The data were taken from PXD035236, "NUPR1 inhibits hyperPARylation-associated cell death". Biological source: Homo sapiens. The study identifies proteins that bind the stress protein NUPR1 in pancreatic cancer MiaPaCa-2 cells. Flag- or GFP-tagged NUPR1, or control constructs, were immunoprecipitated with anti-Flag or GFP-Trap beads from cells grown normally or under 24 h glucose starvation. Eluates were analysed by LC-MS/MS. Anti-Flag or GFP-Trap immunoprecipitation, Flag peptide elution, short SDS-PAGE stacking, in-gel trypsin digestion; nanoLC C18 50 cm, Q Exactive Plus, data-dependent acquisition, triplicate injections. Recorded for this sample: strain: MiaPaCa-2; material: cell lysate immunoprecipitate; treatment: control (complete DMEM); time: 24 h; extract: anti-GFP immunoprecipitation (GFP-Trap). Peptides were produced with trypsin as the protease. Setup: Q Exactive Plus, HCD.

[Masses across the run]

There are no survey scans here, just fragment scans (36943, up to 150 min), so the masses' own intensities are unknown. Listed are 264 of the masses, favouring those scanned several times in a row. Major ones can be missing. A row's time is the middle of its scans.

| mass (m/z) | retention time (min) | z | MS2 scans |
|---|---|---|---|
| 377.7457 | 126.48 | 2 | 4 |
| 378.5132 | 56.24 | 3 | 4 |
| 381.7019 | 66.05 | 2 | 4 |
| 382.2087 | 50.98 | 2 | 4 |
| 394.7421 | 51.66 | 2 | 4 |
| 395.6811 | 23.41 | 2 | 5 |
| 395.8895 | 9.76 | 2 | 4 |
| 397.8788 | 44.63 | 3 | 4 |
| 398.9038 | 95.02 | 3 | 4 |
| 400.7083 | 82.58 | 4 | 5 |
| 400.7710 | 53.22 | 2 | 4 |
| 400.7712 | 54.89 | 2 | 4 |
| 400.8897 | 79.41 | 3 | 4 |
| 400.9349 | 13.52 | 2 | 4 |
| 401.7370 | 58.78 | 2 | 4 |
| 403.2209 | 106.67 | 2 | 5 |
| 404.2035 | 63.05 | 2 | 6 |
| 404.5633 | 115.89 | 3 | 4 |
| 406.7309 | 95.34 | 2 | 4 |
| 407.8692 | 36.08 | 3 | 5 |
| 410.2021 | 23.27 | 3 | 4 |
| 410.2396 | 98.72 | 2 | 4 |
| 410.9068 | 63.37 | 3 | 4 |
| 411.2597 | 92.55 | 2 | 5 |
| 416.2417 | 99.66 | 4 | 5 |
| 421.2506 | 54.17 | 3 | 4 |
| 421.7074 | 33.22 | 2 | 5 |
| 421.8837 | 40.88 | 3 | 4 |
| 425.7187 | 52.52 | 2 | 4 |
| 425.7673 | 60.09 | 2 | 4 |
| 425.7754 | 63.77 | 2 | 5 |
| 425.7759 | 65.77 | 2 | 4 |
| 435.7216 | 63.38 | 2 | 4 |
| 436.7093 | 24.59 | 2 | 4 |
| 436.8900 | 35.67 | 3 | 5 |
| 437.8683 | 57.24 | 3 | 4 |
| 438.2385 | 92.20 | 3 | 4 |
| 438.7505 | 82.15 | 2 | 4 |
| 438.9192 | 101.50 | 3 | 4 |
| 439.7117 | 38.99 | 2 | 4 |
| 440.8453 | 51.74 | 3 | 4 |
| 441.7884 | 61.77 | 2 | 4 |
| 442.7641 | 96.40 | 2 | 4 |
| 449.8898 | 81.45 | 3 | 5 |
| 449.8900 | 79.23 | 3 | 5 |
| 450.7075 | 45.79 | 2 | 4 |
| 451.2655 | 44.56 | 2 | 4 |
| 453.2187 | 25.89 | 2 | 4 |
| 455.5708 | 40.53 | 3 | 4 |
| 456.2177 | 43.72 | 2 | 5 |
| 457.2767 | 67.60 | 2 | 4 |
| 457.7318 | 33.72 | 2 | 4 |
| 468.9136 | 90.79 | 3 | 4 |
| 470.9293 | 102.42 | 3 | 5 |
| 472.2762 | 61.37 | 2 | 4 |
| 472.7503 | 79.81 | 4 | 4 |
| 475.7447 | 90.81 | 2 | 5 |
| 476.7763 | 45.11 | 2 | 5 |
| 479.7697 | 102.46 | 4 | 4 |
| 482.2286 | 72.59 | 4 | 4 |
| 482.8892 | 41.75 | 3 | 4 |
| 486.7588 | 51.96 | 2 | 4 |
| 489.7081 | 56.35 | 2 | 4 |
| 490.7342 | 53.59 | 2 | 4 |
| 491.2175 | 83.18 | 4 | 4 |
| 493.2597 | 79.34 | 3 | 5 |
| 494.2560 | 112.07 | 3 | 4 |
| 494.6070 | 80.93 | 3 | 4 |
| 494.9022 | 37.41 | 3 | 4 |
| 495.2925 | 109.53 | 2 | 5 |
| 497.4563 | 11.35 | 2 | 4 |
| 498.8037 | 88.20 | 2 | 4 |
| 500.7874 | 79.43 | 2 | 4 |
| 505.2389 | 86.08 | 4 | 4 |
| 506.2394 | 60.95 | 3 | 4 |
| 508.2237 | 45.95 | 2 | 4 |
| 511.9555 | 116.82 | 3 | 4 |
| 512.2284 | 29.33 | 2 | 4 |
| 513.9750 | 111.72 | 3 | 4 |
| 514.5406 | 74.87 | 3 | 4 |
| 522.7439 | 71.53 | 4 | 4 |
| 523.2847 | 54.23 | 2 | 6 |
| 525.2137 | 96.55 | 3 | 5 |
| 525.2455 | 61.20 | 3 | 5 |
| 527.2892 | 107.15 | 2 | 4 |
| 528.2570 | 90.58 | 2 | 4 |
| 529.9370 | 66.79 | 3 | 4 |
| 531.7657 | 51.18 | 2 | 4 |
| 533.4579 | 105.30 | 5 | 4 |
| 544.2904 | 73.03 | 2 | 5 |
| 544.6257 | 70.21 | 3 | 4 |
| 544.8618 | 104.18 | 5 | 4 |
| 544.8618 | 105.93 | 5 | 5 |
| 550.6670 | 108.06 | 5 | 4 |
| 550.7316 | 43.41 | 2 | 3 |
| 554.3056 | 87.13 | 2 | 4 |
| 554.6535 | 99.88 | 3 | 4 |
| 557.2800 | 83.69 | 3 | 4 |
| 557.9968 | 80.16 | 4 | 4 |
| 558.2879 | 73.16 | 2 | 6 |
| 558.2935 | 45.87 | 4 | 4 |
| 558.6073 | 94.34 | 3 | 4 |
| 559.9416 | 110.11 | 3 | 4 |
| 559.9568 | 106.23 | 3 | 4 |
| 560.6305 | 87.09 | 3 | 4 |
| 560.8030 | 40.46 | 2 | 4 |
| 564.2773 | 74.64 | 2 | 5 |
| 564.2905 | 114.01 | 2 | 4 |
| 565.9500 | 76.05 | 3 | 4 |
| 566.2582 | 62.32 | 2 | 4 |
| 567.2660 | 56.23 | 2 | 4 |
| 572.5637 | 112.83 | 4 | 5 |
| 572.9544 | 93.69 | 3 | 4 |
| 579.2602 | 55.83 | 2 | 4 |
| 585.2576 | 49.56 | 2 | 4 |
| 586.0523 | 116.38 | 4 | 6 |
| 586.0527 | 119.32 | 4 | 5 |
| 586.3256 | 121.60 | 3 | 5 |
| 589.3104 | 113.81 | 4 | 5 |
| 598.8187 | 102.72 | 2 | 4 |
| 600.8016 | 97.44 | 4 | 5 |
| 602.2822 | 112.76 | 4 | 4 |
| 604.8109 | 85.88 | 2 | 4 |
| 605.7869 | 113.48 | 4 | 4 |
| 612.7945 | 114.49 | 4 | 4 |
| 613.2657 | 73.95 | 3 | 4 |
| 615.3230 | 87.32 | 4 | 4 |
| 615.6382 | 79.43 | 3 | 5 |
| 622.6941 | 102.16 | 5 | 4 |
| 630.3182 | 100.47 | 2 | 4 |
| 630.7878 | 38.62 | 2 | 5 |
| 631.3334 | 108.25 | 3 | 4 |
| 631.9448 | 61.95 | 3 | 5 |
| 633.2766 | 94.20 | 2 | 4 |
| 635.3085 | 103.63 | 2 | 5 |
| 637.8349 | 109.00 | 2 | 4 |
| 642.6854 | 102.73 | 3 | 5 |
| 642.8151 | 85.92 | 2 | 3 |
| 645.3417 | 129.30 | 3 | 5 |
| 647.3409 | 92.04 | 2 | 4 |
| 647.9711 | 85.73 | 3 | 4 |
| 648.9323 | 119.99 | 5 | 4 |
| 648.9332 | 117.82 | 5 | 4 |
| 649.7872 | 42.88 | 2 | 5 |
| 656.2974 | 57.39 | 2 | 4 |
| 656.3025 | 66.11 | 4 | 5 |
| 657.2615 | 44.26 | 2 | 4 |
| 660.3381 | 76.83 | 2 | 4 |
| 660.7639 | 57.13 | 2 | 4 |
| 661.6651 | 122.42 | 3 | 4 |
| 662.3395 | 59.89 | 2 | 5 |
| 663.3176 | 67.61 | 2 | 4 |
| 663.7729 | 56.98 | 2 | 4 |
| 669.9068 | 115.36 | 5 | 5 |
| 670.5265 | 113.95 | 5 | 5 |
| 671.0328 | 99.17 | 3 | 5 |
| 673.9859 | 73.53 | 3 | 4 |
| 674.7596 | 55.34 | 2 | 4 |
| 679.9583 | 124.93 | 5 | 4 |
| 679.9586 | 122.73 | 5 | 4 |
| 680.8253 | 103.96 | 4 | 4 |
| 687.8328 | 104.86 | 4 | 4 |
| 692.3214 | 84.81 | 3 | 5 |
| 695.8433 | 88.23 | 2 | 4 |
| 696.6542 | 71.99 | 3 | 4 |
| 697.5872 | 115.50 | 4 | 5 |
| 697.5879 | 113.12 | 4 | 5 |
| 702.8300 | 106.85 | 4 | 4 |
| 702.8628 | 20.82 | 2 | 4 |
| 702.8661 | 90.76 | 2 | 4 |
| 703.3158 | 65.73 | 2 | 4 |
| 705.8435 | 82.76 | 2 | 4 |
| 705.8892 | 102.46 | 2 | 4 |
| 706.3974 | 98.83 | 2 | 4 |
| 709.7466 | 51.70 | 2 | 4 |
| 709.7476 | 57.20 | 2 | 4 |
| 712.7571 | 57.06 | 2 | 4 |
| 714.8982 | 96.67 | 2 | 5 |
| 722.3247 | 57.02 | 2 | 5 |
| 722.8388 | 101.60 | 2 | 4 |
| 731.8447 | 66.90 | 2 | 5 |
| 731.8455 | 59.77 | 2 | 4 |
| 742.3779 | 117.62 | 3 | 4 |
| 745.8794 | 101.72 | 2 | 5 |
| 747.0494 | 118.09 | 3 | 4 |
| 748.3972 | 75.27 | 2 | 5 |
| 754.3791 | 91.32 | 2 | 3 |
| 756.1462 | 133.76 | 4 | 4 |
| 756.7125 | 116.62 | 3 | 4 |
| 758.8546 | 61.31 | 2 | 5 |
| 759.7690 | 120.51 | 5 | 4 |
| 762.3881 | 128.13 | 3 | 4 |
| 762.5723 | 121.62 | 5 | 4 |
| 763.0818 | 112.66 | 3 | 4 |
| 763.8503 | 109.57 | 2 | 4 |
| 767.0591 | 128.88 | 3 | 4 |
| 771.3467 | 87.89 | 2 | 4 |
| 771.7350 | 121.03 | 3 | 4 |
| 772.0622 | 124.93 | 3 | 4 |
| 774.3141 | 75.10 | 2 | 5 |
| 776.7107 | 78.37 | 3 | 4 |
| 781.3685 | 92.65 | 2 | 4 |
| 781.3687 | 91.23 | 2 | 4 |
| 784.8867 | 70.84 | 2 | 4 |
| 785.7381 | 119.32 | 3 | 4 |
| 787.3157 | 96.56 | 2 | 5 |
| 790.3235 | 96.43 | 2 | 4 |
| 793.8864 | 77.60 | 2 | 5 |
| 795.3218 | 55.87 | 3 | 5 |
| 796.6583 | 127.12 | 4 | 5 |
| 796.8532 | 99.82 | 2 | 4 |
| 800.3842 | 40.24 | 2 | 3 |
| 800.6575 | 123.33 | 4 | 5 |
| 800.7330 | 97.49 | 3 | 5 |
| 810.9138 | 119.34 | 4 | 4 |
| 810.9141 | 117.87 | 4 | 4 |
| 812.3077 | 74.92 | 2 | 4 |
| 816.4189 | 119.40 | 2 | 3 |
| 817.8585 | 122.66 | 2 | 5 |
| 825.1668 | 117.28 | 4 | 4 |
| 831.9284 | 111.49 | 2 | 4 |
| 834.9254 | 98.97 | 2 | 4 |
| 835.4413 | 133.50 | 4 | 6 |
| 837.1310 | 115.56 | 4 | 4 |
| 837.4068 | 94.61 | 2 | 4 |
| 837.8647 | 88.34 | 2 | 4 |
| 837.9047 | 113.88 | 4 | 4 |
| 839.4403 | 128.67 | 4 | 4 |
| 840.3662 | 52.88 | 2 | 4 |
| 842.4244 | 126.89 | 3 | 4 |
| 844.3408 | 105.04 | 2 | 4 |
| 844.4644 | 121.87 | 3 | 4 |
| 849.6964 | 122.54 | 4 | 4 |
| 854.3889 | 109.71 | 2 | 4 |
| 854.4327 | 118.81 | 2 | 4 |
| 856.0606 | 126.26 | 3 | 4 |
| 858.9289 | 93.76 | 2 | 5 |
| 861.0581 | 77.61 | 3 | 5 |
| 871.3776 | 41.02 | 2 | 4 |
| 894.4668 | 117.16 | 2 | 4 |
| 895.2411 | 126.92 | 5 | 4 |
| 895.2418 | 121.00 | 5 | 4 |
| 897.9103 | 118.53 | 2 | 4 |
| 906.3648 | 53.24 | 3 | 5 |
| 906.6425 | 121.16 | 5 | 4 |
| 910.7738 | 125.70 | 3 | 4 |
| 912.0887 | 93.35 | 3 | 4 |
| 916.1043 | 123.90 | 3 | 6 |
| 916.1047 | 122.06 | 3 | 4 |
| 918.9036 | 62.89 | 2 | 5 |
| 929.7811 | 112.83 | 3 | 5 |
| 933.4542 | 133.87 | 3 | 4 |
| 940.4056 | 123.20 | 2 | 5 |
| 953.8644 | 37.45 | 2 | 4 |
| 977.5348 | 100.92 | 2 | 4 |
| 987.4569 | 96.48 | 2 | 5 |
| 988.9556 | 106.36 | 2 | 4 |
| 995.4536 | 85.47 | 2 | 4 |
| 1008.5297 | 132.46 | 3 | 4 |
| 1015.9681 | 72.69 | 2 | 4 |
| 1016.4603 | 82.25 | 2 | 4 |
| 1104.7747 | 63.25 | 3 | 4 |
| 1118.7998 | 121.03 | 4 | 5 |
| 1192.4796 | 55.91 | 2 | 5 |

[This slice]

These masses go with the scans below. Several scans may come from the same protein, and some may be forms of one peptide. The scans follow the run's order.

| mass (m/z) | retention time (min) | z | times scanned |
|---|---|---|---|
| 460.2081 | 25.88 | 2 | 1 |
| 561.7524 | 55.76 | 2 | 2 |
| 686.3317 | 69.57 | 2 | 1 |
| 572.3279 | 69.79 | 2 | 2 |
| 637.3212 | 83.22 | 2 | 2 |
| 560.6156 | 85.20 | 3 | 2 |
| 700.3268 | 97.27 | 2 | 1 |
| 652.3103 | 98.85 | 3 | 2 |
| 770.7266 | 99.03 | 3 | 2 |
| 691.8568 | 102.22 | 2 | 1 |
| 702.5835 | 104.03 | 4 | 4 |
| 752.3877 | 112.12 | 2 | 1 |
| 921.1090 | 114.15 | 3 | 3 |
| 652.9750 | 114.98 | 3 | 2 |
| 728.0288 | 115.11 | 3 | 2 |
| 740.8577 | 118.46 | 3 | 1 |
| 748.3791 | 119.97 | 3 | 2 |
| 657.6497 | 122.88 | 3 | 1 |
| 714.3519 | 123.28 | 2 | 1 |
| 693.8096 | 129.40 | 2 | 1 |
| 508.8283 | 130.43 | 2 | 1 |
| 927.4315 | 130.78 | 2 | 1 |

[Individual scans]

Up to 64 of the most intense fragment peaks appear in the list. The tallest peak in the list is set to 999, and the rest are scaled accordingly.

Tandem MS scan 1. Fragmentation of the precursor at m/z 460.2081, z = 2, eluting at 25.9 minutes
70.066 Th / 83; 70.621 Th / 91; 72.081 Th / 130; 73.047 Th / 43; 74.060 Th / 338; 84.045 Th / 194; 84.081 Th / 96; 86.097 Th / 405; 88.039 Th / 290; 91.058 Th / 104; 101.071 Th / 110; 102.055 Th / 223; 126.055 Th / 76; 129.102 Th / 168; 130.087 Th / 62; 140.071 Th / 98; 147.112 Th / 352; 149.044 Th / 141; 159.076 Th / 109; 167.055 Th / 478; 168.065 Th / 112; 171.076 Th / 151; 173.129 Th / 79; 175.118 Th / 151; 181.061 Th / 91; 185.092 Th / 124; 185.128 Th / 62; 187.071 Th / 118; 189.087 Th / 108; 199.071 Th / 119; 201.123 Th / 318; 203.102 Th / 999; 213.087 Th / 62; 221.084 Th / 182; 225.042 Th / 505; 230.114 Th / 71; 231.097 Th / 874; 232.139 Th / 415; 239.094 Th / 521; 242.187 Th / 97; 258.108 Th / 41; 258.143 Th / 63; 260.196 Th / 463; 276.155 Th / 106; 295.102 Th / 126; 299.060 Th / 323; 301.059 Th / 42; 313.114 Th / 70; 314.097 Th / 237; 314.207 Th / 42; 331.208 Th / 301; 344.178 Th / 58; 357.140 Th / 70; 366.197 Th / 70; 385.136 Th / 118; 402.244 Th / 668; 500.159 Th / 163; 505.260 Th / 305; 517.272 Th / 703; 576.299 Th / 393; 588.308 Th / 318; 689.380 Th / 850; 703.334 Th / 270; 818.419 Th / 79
Explained peaks:
72.081  Imm-V
84.045  Imm-E-H2O
88.039  Imm-D
102.055  a1
175.118  y1
189.087  a2
199.071  b2-H2O
232.139  y2
258.108  internal ADA
314.097  b3-H2O
331.208  y3
385.136  b4-H2O
402.244  y4
500.159  b5-H2O
517.272  y5
588.308  y6
703.334  y7
Proposed peptides:
1. ESDADAVGR (0.99)

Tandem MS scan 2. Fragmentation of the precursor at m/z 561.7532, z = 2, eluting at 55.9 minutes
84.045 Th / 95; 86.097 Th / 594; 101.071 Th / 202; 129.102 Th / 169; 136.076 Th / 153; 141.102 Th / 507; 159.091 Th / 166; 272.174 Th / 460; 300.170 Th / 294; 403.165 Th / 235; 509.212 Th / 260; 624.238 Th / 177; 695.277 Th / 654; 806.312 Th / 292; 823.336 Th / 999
Explained peaks:
84.045  Imm-Q-NH3
86.097  Imm-L/I
101.071  Imm-Q
159.091  Imm-W
272.174  a2
300.170  b2
403.165  y7-H2O(2+)
509.212  y4
624.238  y5
695.277  y6
806.312  y7-NH3
823.336  y7
Proposed peptides:
1. LWQADC(cam)SSR (0.99)

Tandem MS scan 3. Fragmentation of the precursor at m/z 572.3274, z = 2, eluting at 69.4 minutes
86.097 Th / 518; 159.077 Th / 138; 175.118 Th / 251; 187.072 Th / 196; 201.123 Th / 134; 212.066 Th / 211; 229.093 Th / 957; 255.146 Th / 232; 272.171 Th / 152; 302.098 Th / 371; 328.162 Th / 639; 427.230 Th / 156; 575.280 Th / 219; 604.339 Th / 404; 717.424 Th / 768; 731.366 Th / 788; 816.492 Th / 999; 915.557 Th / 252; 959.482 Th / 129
Explained peaks:
86.097  Imm-L/I
175.118  y1
201.123  internal TV
212.066  b2-NH3
229.093  b2
328.162  b3
427.230  b4
604.339  y5
717.424  y6
816.492  y7
915.557  y8
Proposed peptides:
1. NNVVITVTQR (0.99)
Apparently also in the isolation window: DADIGVAEAER (2+, m/z 573.28): b2 187.072, b3 302.098, y5 575.280, y7 731.366, y9 959.482

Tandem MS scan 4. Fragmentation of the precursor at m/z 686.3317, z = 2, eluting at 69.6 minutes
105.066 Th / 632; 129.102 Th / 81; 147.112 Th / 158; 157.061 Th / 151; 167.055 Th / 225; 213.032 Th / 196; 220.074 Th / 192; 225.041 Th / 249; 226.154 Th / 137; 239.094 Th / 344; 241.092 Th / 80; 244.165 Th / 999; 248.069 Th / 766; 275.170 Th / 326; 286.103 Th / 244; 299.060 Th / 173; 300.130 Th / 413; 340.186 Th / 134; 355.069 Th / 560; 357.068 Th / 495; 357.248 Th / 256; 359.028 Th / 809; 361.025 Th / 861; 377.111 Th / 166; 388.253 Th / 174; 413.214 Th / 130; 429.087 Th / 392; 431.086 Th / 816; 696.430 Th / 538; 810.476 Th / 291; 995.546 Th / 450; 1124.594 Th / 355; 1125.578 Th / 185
Explained peaks:
129.102  y1-H2O
147.112  y1
220.074  a2
226.154  y2-H2O
244.165  y2
248.069  b2
300.130  internal GQN
340.186  internal PEL
357.248  y3
377.111  b3
696.430  y6
810.476  y7
995.546  y9
1124.594  y10
Proposed peptides:
1. SC(cam)EGQNPELLPK (0.99)

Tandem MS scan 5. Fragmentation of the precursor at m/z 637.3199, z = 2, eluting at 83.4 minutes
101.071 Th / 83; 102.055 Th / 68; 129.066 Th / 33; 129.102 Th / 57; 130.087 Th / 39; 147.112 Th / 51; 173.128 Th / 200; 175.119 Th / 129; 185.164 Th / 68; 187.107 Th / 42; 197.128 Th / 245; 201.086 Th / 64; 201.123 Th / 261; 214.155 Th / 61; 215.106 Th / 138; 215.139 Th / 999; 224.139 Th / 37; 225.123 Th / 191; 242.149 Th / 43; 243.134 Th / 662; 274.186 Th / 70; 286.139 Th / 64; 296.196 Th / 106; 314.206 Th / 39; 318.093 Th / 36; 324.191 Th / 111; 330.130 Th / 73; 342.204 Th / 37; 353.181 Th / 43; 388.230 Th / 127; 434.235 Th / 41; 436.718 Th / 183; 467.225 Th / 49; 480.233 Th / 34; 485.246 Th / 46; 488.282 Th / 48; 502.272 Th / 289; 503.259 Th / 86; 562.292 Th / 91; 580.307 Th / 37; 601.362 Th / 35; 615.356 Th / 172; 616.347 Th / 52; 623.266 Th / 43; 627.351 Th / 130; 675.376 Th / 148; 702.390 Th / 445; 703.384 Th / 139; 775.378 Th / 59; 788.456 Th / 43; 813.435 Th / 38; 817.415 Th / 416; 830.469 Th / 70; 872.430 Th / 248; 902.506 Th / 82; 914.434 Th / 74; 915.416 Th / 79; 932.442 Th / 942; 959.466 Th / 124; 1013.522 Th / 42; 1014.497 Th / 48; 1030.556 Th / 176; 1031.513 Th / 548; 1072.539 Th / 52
Explained peaks:
102.055  Imm-E
129.102  y1-H2O
130.087  y1-NH3
147.112  y1
215.139  a2
225.123  b2-H2O
243.134  b2
314.206  a3
324.191  b3-H2O
342.204  b3
627.351  b5
914.434  y8-H2O
915.416  y8-NH3
932.442  y8
1014.497  y9-NH3
1031.513  y9
Proposed peptides:
1. LEVREDPSSNK (0.70)
2. something unlisted (0.30)
Apparently also in the isolation window: QLQNIIQATSR (2+, m/z 636.36): y1 175.119, b2 242.149, y4 434.235, y5 562.292, y6 675.376, y8 902.506

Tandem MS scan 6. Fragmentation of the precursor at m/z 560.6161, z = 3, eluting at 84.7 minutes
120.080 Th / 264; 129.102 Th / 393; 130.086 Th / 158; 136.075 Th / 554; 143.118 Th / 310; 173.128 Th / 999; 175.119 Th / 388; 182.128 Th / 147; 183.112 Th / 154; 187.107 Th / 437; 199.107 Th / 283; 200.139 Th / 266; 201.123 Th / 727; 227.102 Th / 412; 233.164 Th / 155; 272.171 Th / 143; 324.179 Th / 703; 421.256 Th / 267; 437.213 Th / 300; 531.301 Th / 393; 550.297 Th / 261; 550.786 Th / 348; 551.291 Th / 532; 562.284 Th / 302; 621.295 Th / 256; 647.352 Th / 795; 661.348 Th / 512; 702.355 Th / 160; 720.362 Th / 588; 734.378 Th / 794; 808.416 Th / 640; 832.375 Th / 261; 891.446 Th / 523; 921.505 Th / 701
Explained peaks:
120.080  Imm-F
143.118  a2
175.119  y1
324.179  y5(2+)
421.256  y3
437.213  b4
550.297  y4
621.295  b6
647.352  y5
702.355  b7-H2O
720.362  b7
734.378  y6
Proposed peptides:
1. AVEHPSVPESPEFVR (0.99)

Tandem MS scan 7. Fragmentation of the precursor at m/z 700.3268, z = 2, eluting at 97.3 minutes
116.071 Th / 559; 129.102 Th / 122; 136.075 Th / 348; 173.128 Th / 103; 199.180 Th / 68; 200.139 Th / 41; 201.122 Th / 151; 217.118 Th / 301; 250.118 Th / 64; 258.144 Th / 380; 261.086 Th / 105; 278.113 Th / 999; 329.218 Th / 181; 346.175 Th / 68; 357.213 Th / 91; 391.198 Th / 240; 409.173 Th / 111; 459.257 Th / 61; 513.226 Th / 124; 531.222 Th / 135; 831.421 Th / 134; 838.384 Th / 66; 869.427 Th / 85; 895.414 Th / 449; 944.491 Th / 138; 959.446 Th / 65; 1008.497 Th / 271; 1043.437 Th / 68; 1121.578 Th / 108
Explained peaks:
116.071  y1
173.128  a2
201.122  b2
217.118  y2
258.144  b3
329.218  a4
357.213  b4
513.226  internal PAGEAS
531.222  y5
869.427  b10
1043.437  y11
Proposed peptides:
1. SLGVPAGEASPGC(cam)TP (0.90)
Apparently also in the isolation window: YNILGTNTIM(ox)DK (2+, m/z 699.85): b2 278.113, b3 391.198, y3 409.173, y8 895.414, y9 1008.497, y10 1121.578

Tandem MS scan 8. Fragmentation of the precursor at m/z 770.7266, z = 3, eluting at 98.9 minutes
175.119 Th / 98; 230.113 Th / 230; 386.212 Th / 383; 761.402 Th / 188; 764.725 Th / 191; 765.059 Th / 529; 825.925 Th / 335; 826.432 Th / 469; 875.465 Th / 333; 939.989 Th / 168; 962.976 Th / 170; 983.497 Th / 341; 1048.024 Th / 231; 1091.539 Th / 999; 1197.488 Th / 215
Explained peaks:
175.119  y1
386.212  y3
761.402  y14(2+)
764.725  parent-H2O(3+)
765.059  parent-NH3(3+)
825.925  y15(2+)
826.432  y15(2+) iso1
875.465  y16(2+)
939.989  y17(2+)
962.976  b18(2+)
983.497  y18(2+)
1048.024  y19(2+)
1091.539  y20(2+)
Proposed peptides:
1. KSESEVEEAAAIIAQRPDNPR (0.90)

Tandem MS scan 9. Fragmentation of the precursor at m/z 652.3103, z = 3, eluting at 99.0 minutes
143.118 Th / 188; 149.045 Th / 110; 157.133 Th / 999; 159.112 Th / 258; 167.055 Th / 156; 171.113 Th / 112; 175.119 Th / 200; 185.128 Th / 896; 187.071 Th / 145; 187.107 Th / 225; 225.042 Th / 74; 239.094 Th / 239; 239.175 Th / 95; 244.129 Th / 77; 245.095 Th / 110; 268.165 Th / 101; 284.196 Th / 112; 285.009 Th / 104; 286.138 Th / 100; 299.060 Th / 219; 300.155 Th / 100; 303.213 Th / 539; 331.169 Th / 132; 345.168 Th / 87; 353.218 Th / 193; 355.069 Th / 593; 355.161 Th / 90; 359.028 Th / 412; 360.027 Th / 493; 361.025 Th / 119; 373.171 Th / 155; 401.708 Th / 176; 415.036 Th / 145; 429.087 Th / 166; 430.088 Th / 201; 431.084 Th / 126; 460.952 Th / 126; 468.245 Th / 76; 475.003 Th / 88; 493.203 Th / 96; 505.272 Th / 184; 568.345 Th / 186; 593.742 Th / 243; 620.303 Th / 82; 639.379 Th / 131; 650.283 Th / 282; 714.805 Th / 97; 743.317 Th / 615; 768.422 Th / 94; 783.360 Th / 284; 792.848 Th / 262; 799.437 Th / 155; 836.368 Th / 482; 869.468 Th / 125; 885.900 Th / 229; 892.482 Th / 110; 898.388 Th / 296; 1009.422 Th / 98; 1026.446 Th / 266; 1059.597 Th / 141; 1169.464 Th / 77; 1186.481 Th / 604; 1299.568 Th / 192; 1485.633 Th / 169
Explained peaks:
157.133  a2
159.112  internal VS-CO
175.119  y1
185.128  b2
187.071  internal GE
187.107  internal VS
244.129  internal DK
284.196  b3
286.138  internal VGE
300.155  internal GEI
303.213  y2
353.218  b4-H2O
373.171  internal SVGE
505.272  y4
593.742  y9(2+)
620.303  y5
650.283  y10(2+)
714.805  y11(2+)
743.317  y12(2+)
783.360  y6
792.848  y13(2+)
836.368  y14(2+)
885.900  y15(2+)
898.388  y7
1009.422  y8-NH3
1026.446  y8
1186.481  y9
1299.568  y10
1485.633  y12
Proposed peptides:
1. ALVSVGEIC(cam)QDYDSDKR (0.99)

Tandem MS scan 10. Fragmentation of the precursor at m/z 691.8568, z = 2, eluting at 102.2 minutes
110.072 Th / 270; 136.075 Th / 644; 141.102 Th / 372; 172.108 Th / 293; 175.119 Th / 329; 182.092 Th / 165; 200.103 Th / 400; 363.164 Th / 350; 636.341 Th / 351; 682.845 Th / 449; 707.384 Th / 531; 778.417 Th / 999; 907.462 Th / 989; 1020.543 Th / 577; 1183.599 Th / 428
Explained peaks:
136.075  Imm-Y
172.108  a2
175.119  y1
182.092  b2-H2O
200.103  b2
363.164  b3
636.341  y6
682.845  parent-H2O(2+)
707.384  y7
778.417  y8
907.462  y9
1020.543  y10
1183.599  y11
Proposed peptides:
1. QAYLEAAYAAGVR (0.99)

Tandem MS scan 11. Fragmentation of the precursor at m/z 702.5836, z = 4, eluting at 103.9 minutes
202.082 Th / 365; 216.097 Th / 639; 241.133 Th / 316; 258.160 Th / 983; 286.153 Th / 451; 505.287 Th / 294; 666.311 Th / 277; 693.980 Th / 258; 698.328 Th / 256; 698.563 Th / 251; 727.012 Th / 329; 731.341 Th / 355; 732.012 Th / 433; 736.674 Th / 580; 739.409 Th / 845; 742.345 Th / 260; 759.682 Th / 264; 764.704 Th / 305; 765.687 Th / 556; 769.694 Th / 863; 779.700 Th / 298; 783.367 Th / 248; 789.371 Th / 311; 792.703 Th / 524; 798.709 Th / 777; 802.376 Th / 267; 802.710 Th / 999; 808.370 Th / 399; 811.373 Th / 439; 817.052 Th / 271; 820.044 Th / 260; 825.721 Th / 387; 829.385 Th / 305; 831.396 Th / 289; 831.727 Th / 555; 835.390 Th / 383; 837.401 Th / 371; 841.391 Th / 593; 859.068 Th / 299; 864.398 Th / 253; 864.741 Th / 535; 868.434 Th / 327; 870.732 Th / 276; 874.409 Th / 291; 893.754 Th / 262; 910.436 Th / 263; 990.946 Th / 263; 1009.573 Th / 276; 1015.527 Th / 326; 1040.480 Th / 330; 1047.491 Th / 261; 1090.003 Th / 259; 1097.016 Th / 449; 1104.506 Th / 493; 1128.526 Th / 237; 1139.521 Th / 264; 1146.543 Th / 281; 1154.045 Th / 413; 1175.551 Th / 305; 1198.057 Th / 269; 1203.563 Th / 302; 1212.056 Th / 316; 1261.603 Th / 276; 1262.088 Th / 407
Explained peaks:
505.287  y4
698.328  parent-NH3(4+)
742.345  b6
811.373  b7-H2O
829.385  b7
831.396  y14-H2O(2+)
835.390  b15-H2O(2+)
910.436  b8-H2O
1090.003  y19(2+)
1128.526  b10
1154.045  y20(2+)
Proposed peptides:
1. AYHEQLSVAEITNAC(cam)FE(cam)PANQMVK (0.25)
2. AYHEQLSVAEITNAC(cam)FEPANQM(cam)VK (0.10)
3. something unlisted (0.65)
The site of the modification is ambiguous.

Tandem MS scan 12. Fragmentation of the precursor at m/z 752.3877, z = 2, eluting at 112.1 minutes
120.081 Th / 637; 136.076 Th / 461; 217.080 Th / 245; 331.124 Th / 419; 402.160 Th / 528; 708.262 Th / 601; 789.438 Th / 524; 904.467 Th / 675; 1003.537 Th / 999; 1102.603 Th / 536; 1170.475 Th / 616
Explained peaks:
120.081  Imm-F
217.080  b2
331.124  b3
402.160  b4
789.438  y7
904.467  y8
1003.537  y9
1102.603  y10
Proposed peptides:
1. SENAVVDGPFLVEK (0.90)

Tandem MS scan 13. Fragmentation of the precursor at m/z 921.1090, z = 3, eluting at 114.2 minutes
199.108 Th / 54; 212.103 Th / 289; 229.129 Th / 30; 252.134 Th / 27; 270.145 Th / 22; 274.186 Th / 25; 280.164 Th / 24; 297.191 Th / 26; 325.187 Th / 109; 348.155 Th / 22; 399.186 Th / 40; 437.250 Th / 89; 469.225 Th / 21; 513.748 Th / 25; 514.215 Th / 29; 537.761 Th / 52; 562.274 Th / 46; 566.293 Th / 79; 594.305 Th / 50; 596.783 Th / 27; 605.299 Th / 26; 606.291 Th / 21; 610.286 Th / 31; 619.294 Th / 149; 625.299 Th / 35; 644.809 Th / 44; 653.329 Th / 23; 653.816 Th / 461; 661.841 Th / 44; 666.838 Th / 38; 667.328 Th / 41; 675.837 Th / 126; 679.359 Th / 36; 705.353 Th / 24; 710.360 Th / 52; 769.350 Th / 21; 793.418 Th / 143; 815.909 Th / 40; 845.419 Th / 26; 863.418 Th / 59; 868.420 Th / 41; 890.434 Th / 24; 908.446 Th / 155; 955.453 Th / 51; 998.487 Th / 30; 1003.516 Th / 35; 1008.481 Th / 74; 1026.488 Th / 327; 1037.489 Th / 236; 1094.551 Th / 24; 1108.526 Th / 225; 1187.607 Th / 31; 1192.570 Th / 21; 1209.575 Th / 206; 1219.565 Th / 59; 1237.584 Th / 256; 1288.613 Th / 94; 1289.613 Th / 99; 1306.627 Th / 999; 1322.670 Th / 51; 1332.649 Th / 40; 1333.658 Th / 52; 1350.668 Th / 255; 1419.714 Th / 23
Explained peaks: no assignments
Proposed peptides: unassigned

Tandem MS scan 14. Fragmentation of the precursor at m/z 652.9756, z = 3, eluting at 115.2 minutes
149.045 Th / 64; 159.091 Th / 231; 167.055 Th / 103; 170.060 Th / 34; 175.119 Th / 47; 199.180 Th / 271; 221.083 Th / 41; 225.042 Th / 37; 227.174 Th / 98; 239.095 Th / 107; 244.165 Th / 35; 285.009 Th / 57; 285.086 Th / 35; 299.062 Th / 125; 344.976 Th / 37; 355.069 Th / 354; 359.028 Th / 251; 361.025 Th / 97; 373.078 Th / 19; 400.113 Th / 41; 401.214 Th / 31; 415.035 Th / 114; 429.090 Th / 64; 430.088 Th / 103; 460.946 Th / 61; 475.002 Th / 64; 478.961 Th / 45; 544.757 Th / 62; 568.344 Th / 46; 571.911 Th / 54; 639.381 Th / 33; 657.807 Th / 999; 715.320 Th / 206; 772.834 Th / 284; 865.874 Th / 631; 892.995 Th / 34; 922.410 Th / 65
Explained peaks:
159.091  Imm-W
175.119  y1
199.180  a2
227.174  b2
401.214  y3
544.757  y8(2+)
657.807  y10(2+)
715.320  y11(2+)
772.834  y12(2+)
865.874  y13(2+)
922.410  y14(2+)
Proposed peptides:
1. LLWDDPEC(cam)EIERPER (0.99)

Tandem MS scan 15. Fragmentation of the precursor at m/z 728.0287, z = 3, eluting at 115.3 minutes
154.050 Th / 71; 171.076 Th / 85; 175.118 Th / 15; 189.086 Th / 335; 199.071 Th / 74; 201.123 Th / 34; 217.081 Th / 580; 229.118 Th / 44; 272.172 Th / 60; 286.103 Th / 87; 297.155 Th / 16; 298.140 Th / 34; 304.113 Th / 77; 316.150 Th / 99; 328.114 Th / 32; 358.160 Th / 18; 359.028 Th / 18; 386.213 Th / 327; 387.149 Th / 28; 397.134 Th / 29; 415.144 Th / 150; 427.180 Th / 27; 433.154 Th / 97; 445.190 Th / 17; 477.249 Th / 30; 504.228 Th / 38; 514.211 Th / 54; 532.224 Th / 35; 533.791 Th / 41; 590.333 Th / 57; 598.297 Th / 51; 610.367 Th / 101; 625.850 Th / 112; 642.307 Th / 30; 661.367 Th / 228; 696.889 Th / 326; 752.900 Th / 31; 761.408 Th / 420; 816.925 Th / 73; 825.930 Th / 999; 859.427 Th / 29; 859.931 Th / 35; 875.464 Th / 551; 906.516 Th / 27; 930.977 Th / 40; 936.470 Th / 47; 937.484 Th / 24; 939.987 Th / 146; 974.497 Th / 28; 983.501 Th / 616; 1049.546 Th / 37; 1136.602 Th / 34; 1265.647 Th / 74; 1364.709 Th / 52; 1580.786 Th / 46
Compared with scan 8, this peptide measures about 128.09 Da lighter. Shared peaks include that scan's y1, y3, y14(2+), y15(2+), y16(2+), y17(2+) and y18(2+).
Explained peaks:
175.118  y1
189.086  a2
199.071  b2-H2O
201.123  internal EV-CO
217.081  b2
229.118  internal EV
272.172  y2
286.103  b3-H2O
298.140  internal SEV-H2O
304.113  b3
316.150  internal SEV
358.160  internal EVE
386.213  y3
415.144  b4-H2O
433.154  b4
445.190  internal ESEV
477.249  y8(2+)
504.228  a5
514.211  b5-H2O
532.224  b5
533.791  y9(2+)
590.333  y10(2+)
598.297  y5
625.850  y11(2+)
661.367  y12(2+)
696.889  y13(2+)
752.900  y14-NH3(2+)
761.408  y14(2+)
816.925  y15-H2O(2+)
825.930  y15(2+)
875.464  y16(2+)
930.977  y17-H2O(2+)
936.470  y8-NH3
939.987  y17(2+)
974.497  y18-H2O(2+)
983.501  y18(2+)
1049.546  y9-NH3
Proposed peptides:
1. SESEVEEAAAIIAQRPDNPR (0.99)

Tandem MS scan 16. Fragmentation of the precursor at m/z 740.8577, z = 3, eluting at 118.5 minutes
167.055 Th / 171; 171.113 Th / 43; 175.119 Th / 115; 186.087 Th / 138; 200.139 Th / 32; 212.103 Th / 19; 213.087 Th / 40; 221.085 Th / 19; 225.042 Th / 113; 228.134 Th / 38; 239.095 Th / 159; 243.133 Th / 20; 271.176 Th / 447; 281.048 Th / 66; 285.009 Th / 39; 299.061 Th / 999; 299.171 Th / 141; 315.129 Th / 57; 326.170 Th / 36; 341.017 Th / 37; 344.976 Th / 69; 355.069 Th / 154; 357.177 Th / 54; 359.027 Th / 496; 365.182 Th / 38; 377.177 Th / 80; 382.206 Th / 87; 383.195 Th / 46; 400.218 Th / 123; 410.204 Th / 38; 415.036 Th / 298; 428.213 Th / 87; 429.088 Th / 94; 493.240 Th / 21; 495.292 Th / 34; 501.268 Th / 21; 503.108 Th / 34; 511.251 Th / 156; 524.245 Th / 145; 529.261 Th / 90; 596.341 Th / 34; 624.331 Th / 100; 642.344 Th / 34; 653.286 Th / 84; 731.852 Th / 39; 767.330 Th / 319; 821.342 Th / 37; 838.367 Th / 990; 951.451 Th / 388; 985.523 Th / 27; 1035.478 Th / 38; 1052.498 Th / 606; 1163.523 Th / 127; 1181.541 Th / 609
Explained peaks: no assignments
Proposed peptides: unassigned

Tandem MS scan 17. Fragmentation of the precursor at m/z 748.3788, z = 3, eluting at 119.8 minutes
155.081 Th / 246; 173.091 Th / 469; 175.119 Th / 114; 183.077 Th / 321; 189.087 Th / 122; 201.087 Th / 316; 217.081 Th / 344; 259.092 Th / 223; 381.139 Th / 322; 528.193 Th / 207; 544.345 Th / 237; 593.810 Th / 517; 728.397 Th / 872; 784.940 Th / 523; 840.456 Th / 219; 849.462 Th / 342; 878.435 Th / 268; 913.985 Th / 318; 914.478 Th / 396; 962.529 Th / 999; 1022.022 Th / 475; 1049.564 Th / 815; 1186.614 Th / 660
Explained peaks:
173.091  a2
175.119  y1
183.077  b2-H2O
189.087  internal SE-CO
201.087  b2
217.081  internal SE
259.092  internal EE
528.193  b5-H2O
593.810  y10(2+)
728.397  y13(2+)
784.940  y14(2+)
840.456  y15-H2O(2+)
849.462  y15(2+)
913.985  y16(2+)
962.529  y8
1022.022  y18(2+)
1049.564  y9
1186.614  y10
Proposed peptides:
1. EASEEELGLVHSPEYVSLVR (0.90)

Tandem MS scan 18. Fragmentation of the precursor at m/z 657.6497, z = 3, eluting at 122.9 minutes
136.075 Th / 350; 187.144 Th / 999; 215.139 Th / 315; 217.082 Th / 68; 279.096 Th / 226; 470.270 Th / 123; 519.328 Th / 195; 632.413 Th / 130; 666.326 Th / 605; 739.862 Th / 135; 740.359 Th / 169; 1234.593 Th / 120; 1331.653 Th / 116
Explained peaks:
136.075  Imm-Y
187.144  a2
215.139  b2
279.096  internal YD
519.328  y4
632.413  y5
666.326  y12(2+)
739.862  y13(2+)
740.359  y13(2+) iso1
1234.593  y11
1331.653  y12
Proposed peptides:
1. TLYDFPGN(deam)DAEDLPFKK (0.85)
2. something unlisted (0.15)

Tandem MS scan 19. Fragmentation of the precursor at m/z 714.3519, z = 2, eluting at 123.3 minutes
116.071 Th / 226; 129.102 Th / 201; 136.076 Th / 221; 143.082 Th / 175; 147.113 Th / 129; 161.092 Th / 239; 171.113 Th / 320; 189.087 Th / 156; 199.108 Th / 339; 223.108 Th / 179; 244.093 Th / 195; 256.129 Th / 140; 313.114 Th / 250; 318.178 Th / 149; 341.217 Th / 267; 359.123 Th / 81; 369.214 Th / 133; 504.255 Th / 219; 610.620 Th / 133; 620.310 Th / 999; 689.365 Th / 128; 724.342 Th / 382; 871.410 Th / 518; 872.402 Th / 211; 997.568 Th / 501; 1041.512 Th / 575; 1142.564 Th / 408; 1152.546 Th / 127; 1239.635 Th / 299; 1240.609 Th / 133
Explained peaks:
129.102  y1-H2O
136.076  Imm-Y
147.113  y1
161.092  a2
171.113  internal GL
189.087  b2
199.108  internal TP
256.129  internal PTG
318.178  y3
369.214  internal PTGL
504.255  y4
620.310  y11(2+)
724.342  y6
871.410  y7
1041.512  y9
1142.564  y10
Proposed peptides:
1. STPTGLFGYWGNK (0.99)

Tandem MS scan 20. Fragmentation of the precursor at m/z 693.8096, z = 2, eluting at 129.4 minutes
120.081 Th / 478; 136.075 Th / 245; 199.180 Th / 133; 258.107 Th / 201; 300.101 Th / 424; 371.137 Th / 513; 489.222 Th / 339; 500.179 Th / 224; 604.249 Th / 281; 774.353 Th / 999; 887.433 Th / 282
Explained peaks:
258.107  internal GAE
300.101  b3
371.137  b4
489.222  y4
500.179  b5
604.249  y5
774.353  y7
887.433  y8
Proposed peptides:
1. C(pyrocam)VGAELGLDC(cam)PGR (0.70)
2. something unlisted (0.30)

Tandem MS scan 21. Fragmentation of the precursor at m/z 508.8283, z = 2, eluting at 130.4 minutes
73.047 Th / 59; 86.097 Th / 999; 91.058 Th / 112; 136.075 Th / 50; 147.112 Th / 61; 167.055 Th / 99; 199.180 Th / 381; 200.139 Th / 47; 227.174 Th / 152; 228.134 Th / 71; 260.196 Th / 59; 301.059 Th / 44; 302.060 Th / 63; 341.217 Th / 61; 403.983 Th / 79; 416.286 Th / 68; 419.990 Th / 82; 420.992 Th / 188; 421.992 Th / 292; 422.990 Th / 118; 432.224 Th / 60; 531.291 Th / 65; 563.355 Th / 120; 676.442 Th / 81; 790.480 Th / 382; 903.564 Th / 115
Explained peaks:
86.097  Imm-L/I
147.112  y1
199.180  a2
200.139  internal LN-CO
227.174  b2
228.134  internal LN
260.196  y2
341.217  b3
416.286  y4
432.224  internal NIFG
563.355  y5
676.442  y6
790.480  y7
903.564  y8
Proposed peptides:
1. ILNIFGVIK (0.99)

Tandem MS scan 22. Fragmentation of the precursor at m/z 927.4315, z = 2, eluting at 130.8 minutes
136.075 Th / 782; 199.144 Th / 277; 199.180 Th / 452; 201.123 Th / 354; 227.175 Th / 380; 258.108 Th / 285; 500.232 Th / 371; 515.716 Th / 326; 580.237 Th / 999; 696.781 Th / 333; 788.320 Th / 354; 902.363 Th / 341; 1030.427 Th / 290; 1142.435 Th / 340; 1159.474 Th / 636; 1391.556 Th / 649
Explained peaks:
136.075  Imm-Y
199.180  internal LL-CO
201.123  y2-H2O
227.175  internal LL
258.108  b2
500.232  b4
788.320  b6
902.363  b7
1030.427  b8
1142.435  b9-NH3
1159.474  b9
1391.556  b11-H2O
Proposed peptides:
1. QEIEC(cam)QNQEYSLLLS (0.90)

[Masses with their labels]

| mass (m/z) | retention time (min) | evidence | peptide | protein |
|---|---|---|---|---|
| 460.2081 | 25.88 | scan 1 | ESDADAVGR | HDAC10 |
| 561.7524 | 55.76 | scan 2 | LWQADC(cam)SSR | GNB1L |
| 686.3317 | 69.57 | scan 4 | SC(cam)EGQNPELLPK | ANLN |
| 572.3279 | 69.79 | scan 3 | NNVVITVTQR | CD109 |
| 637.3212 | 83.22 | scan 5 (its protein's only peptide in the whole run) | LEVREDPSSNK (uncertain) | DENND5A, if the peptide is right (rests on one peptide) |
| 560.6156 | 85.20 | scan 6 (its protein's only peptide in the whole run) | AVEHPSVPESPEFVR | STARD7 (rests on one peptide) |
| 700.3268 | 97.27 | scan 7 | SLGVPAGEASPGC(cam)TP | CPNE7 |
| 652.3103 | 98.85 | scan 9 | ALVSVGEIC(cam)QDYDSDKR | CPNE7 |
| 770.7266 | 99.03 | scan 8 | KSESEVEEAAAIIAQRPDNPR | DBN1 |
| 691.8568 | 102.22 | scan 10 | QAYLEAAYAAGVR | UPP1 |
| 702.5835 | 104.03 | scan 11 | AYHEQLSVAEITNAC(cam)FE(cam)PANQMVK (only a guess) | TUBA1A (or a close relative), if the peptide is right |
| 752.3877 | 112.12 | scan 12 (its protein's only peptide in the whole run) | SENAVVDGPFLVEK | NHLRC2 (rests on one peptide) |
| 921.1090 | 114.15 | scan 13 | unassigned | - |
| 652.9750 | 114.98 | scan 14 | LLWDDPEC(cam)EIERPER | HDAC10 |
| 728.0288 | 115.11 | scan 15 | SESEVEEAAAIIAQRPDNPR | DBN1 |
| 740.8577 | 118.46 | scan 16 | unassigned | - |
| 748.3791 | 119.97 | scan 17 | EASEEELGLVHSPEYVSLVR | HDAC10 |
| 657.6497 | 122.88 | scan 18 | TLYDFPGN(deam)DAEDLPFKK | CRKL |
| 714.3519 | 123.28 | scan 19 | STPTGLFGYWGNK | INPP5K |
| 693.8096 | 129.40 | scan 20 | C(pyrocam)VGAELGLDC(cam)PGR (uncertain) | UPP1, if the peptide is right |
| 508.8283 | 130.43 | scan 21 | ILNIFGVIK | TFRC |
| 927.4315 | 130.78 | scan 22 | QEIEC(cam)QNQEYSLLLS | KRT9 (or a close relative), a contaminant |

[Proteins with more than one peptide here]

- Scans 1, 14 and 17: 3 peptides of Polyamine deacetylase HDAC10 (HDAC10, Q969S8). These scans cover residues 16-30, 54-73 and 208-216 of its 669 residues.
- Scans 7 and 9: 2 peptides of Copine-7 (CPNE7, Q9UBL6). These scans cover residues 416-432 and 619-633 of its 633 residues.
- Scans 8 and 15: 2 peptides of Drebrin (DBN1, Q16643). These scans cover residues 271-291 of its 649 residues.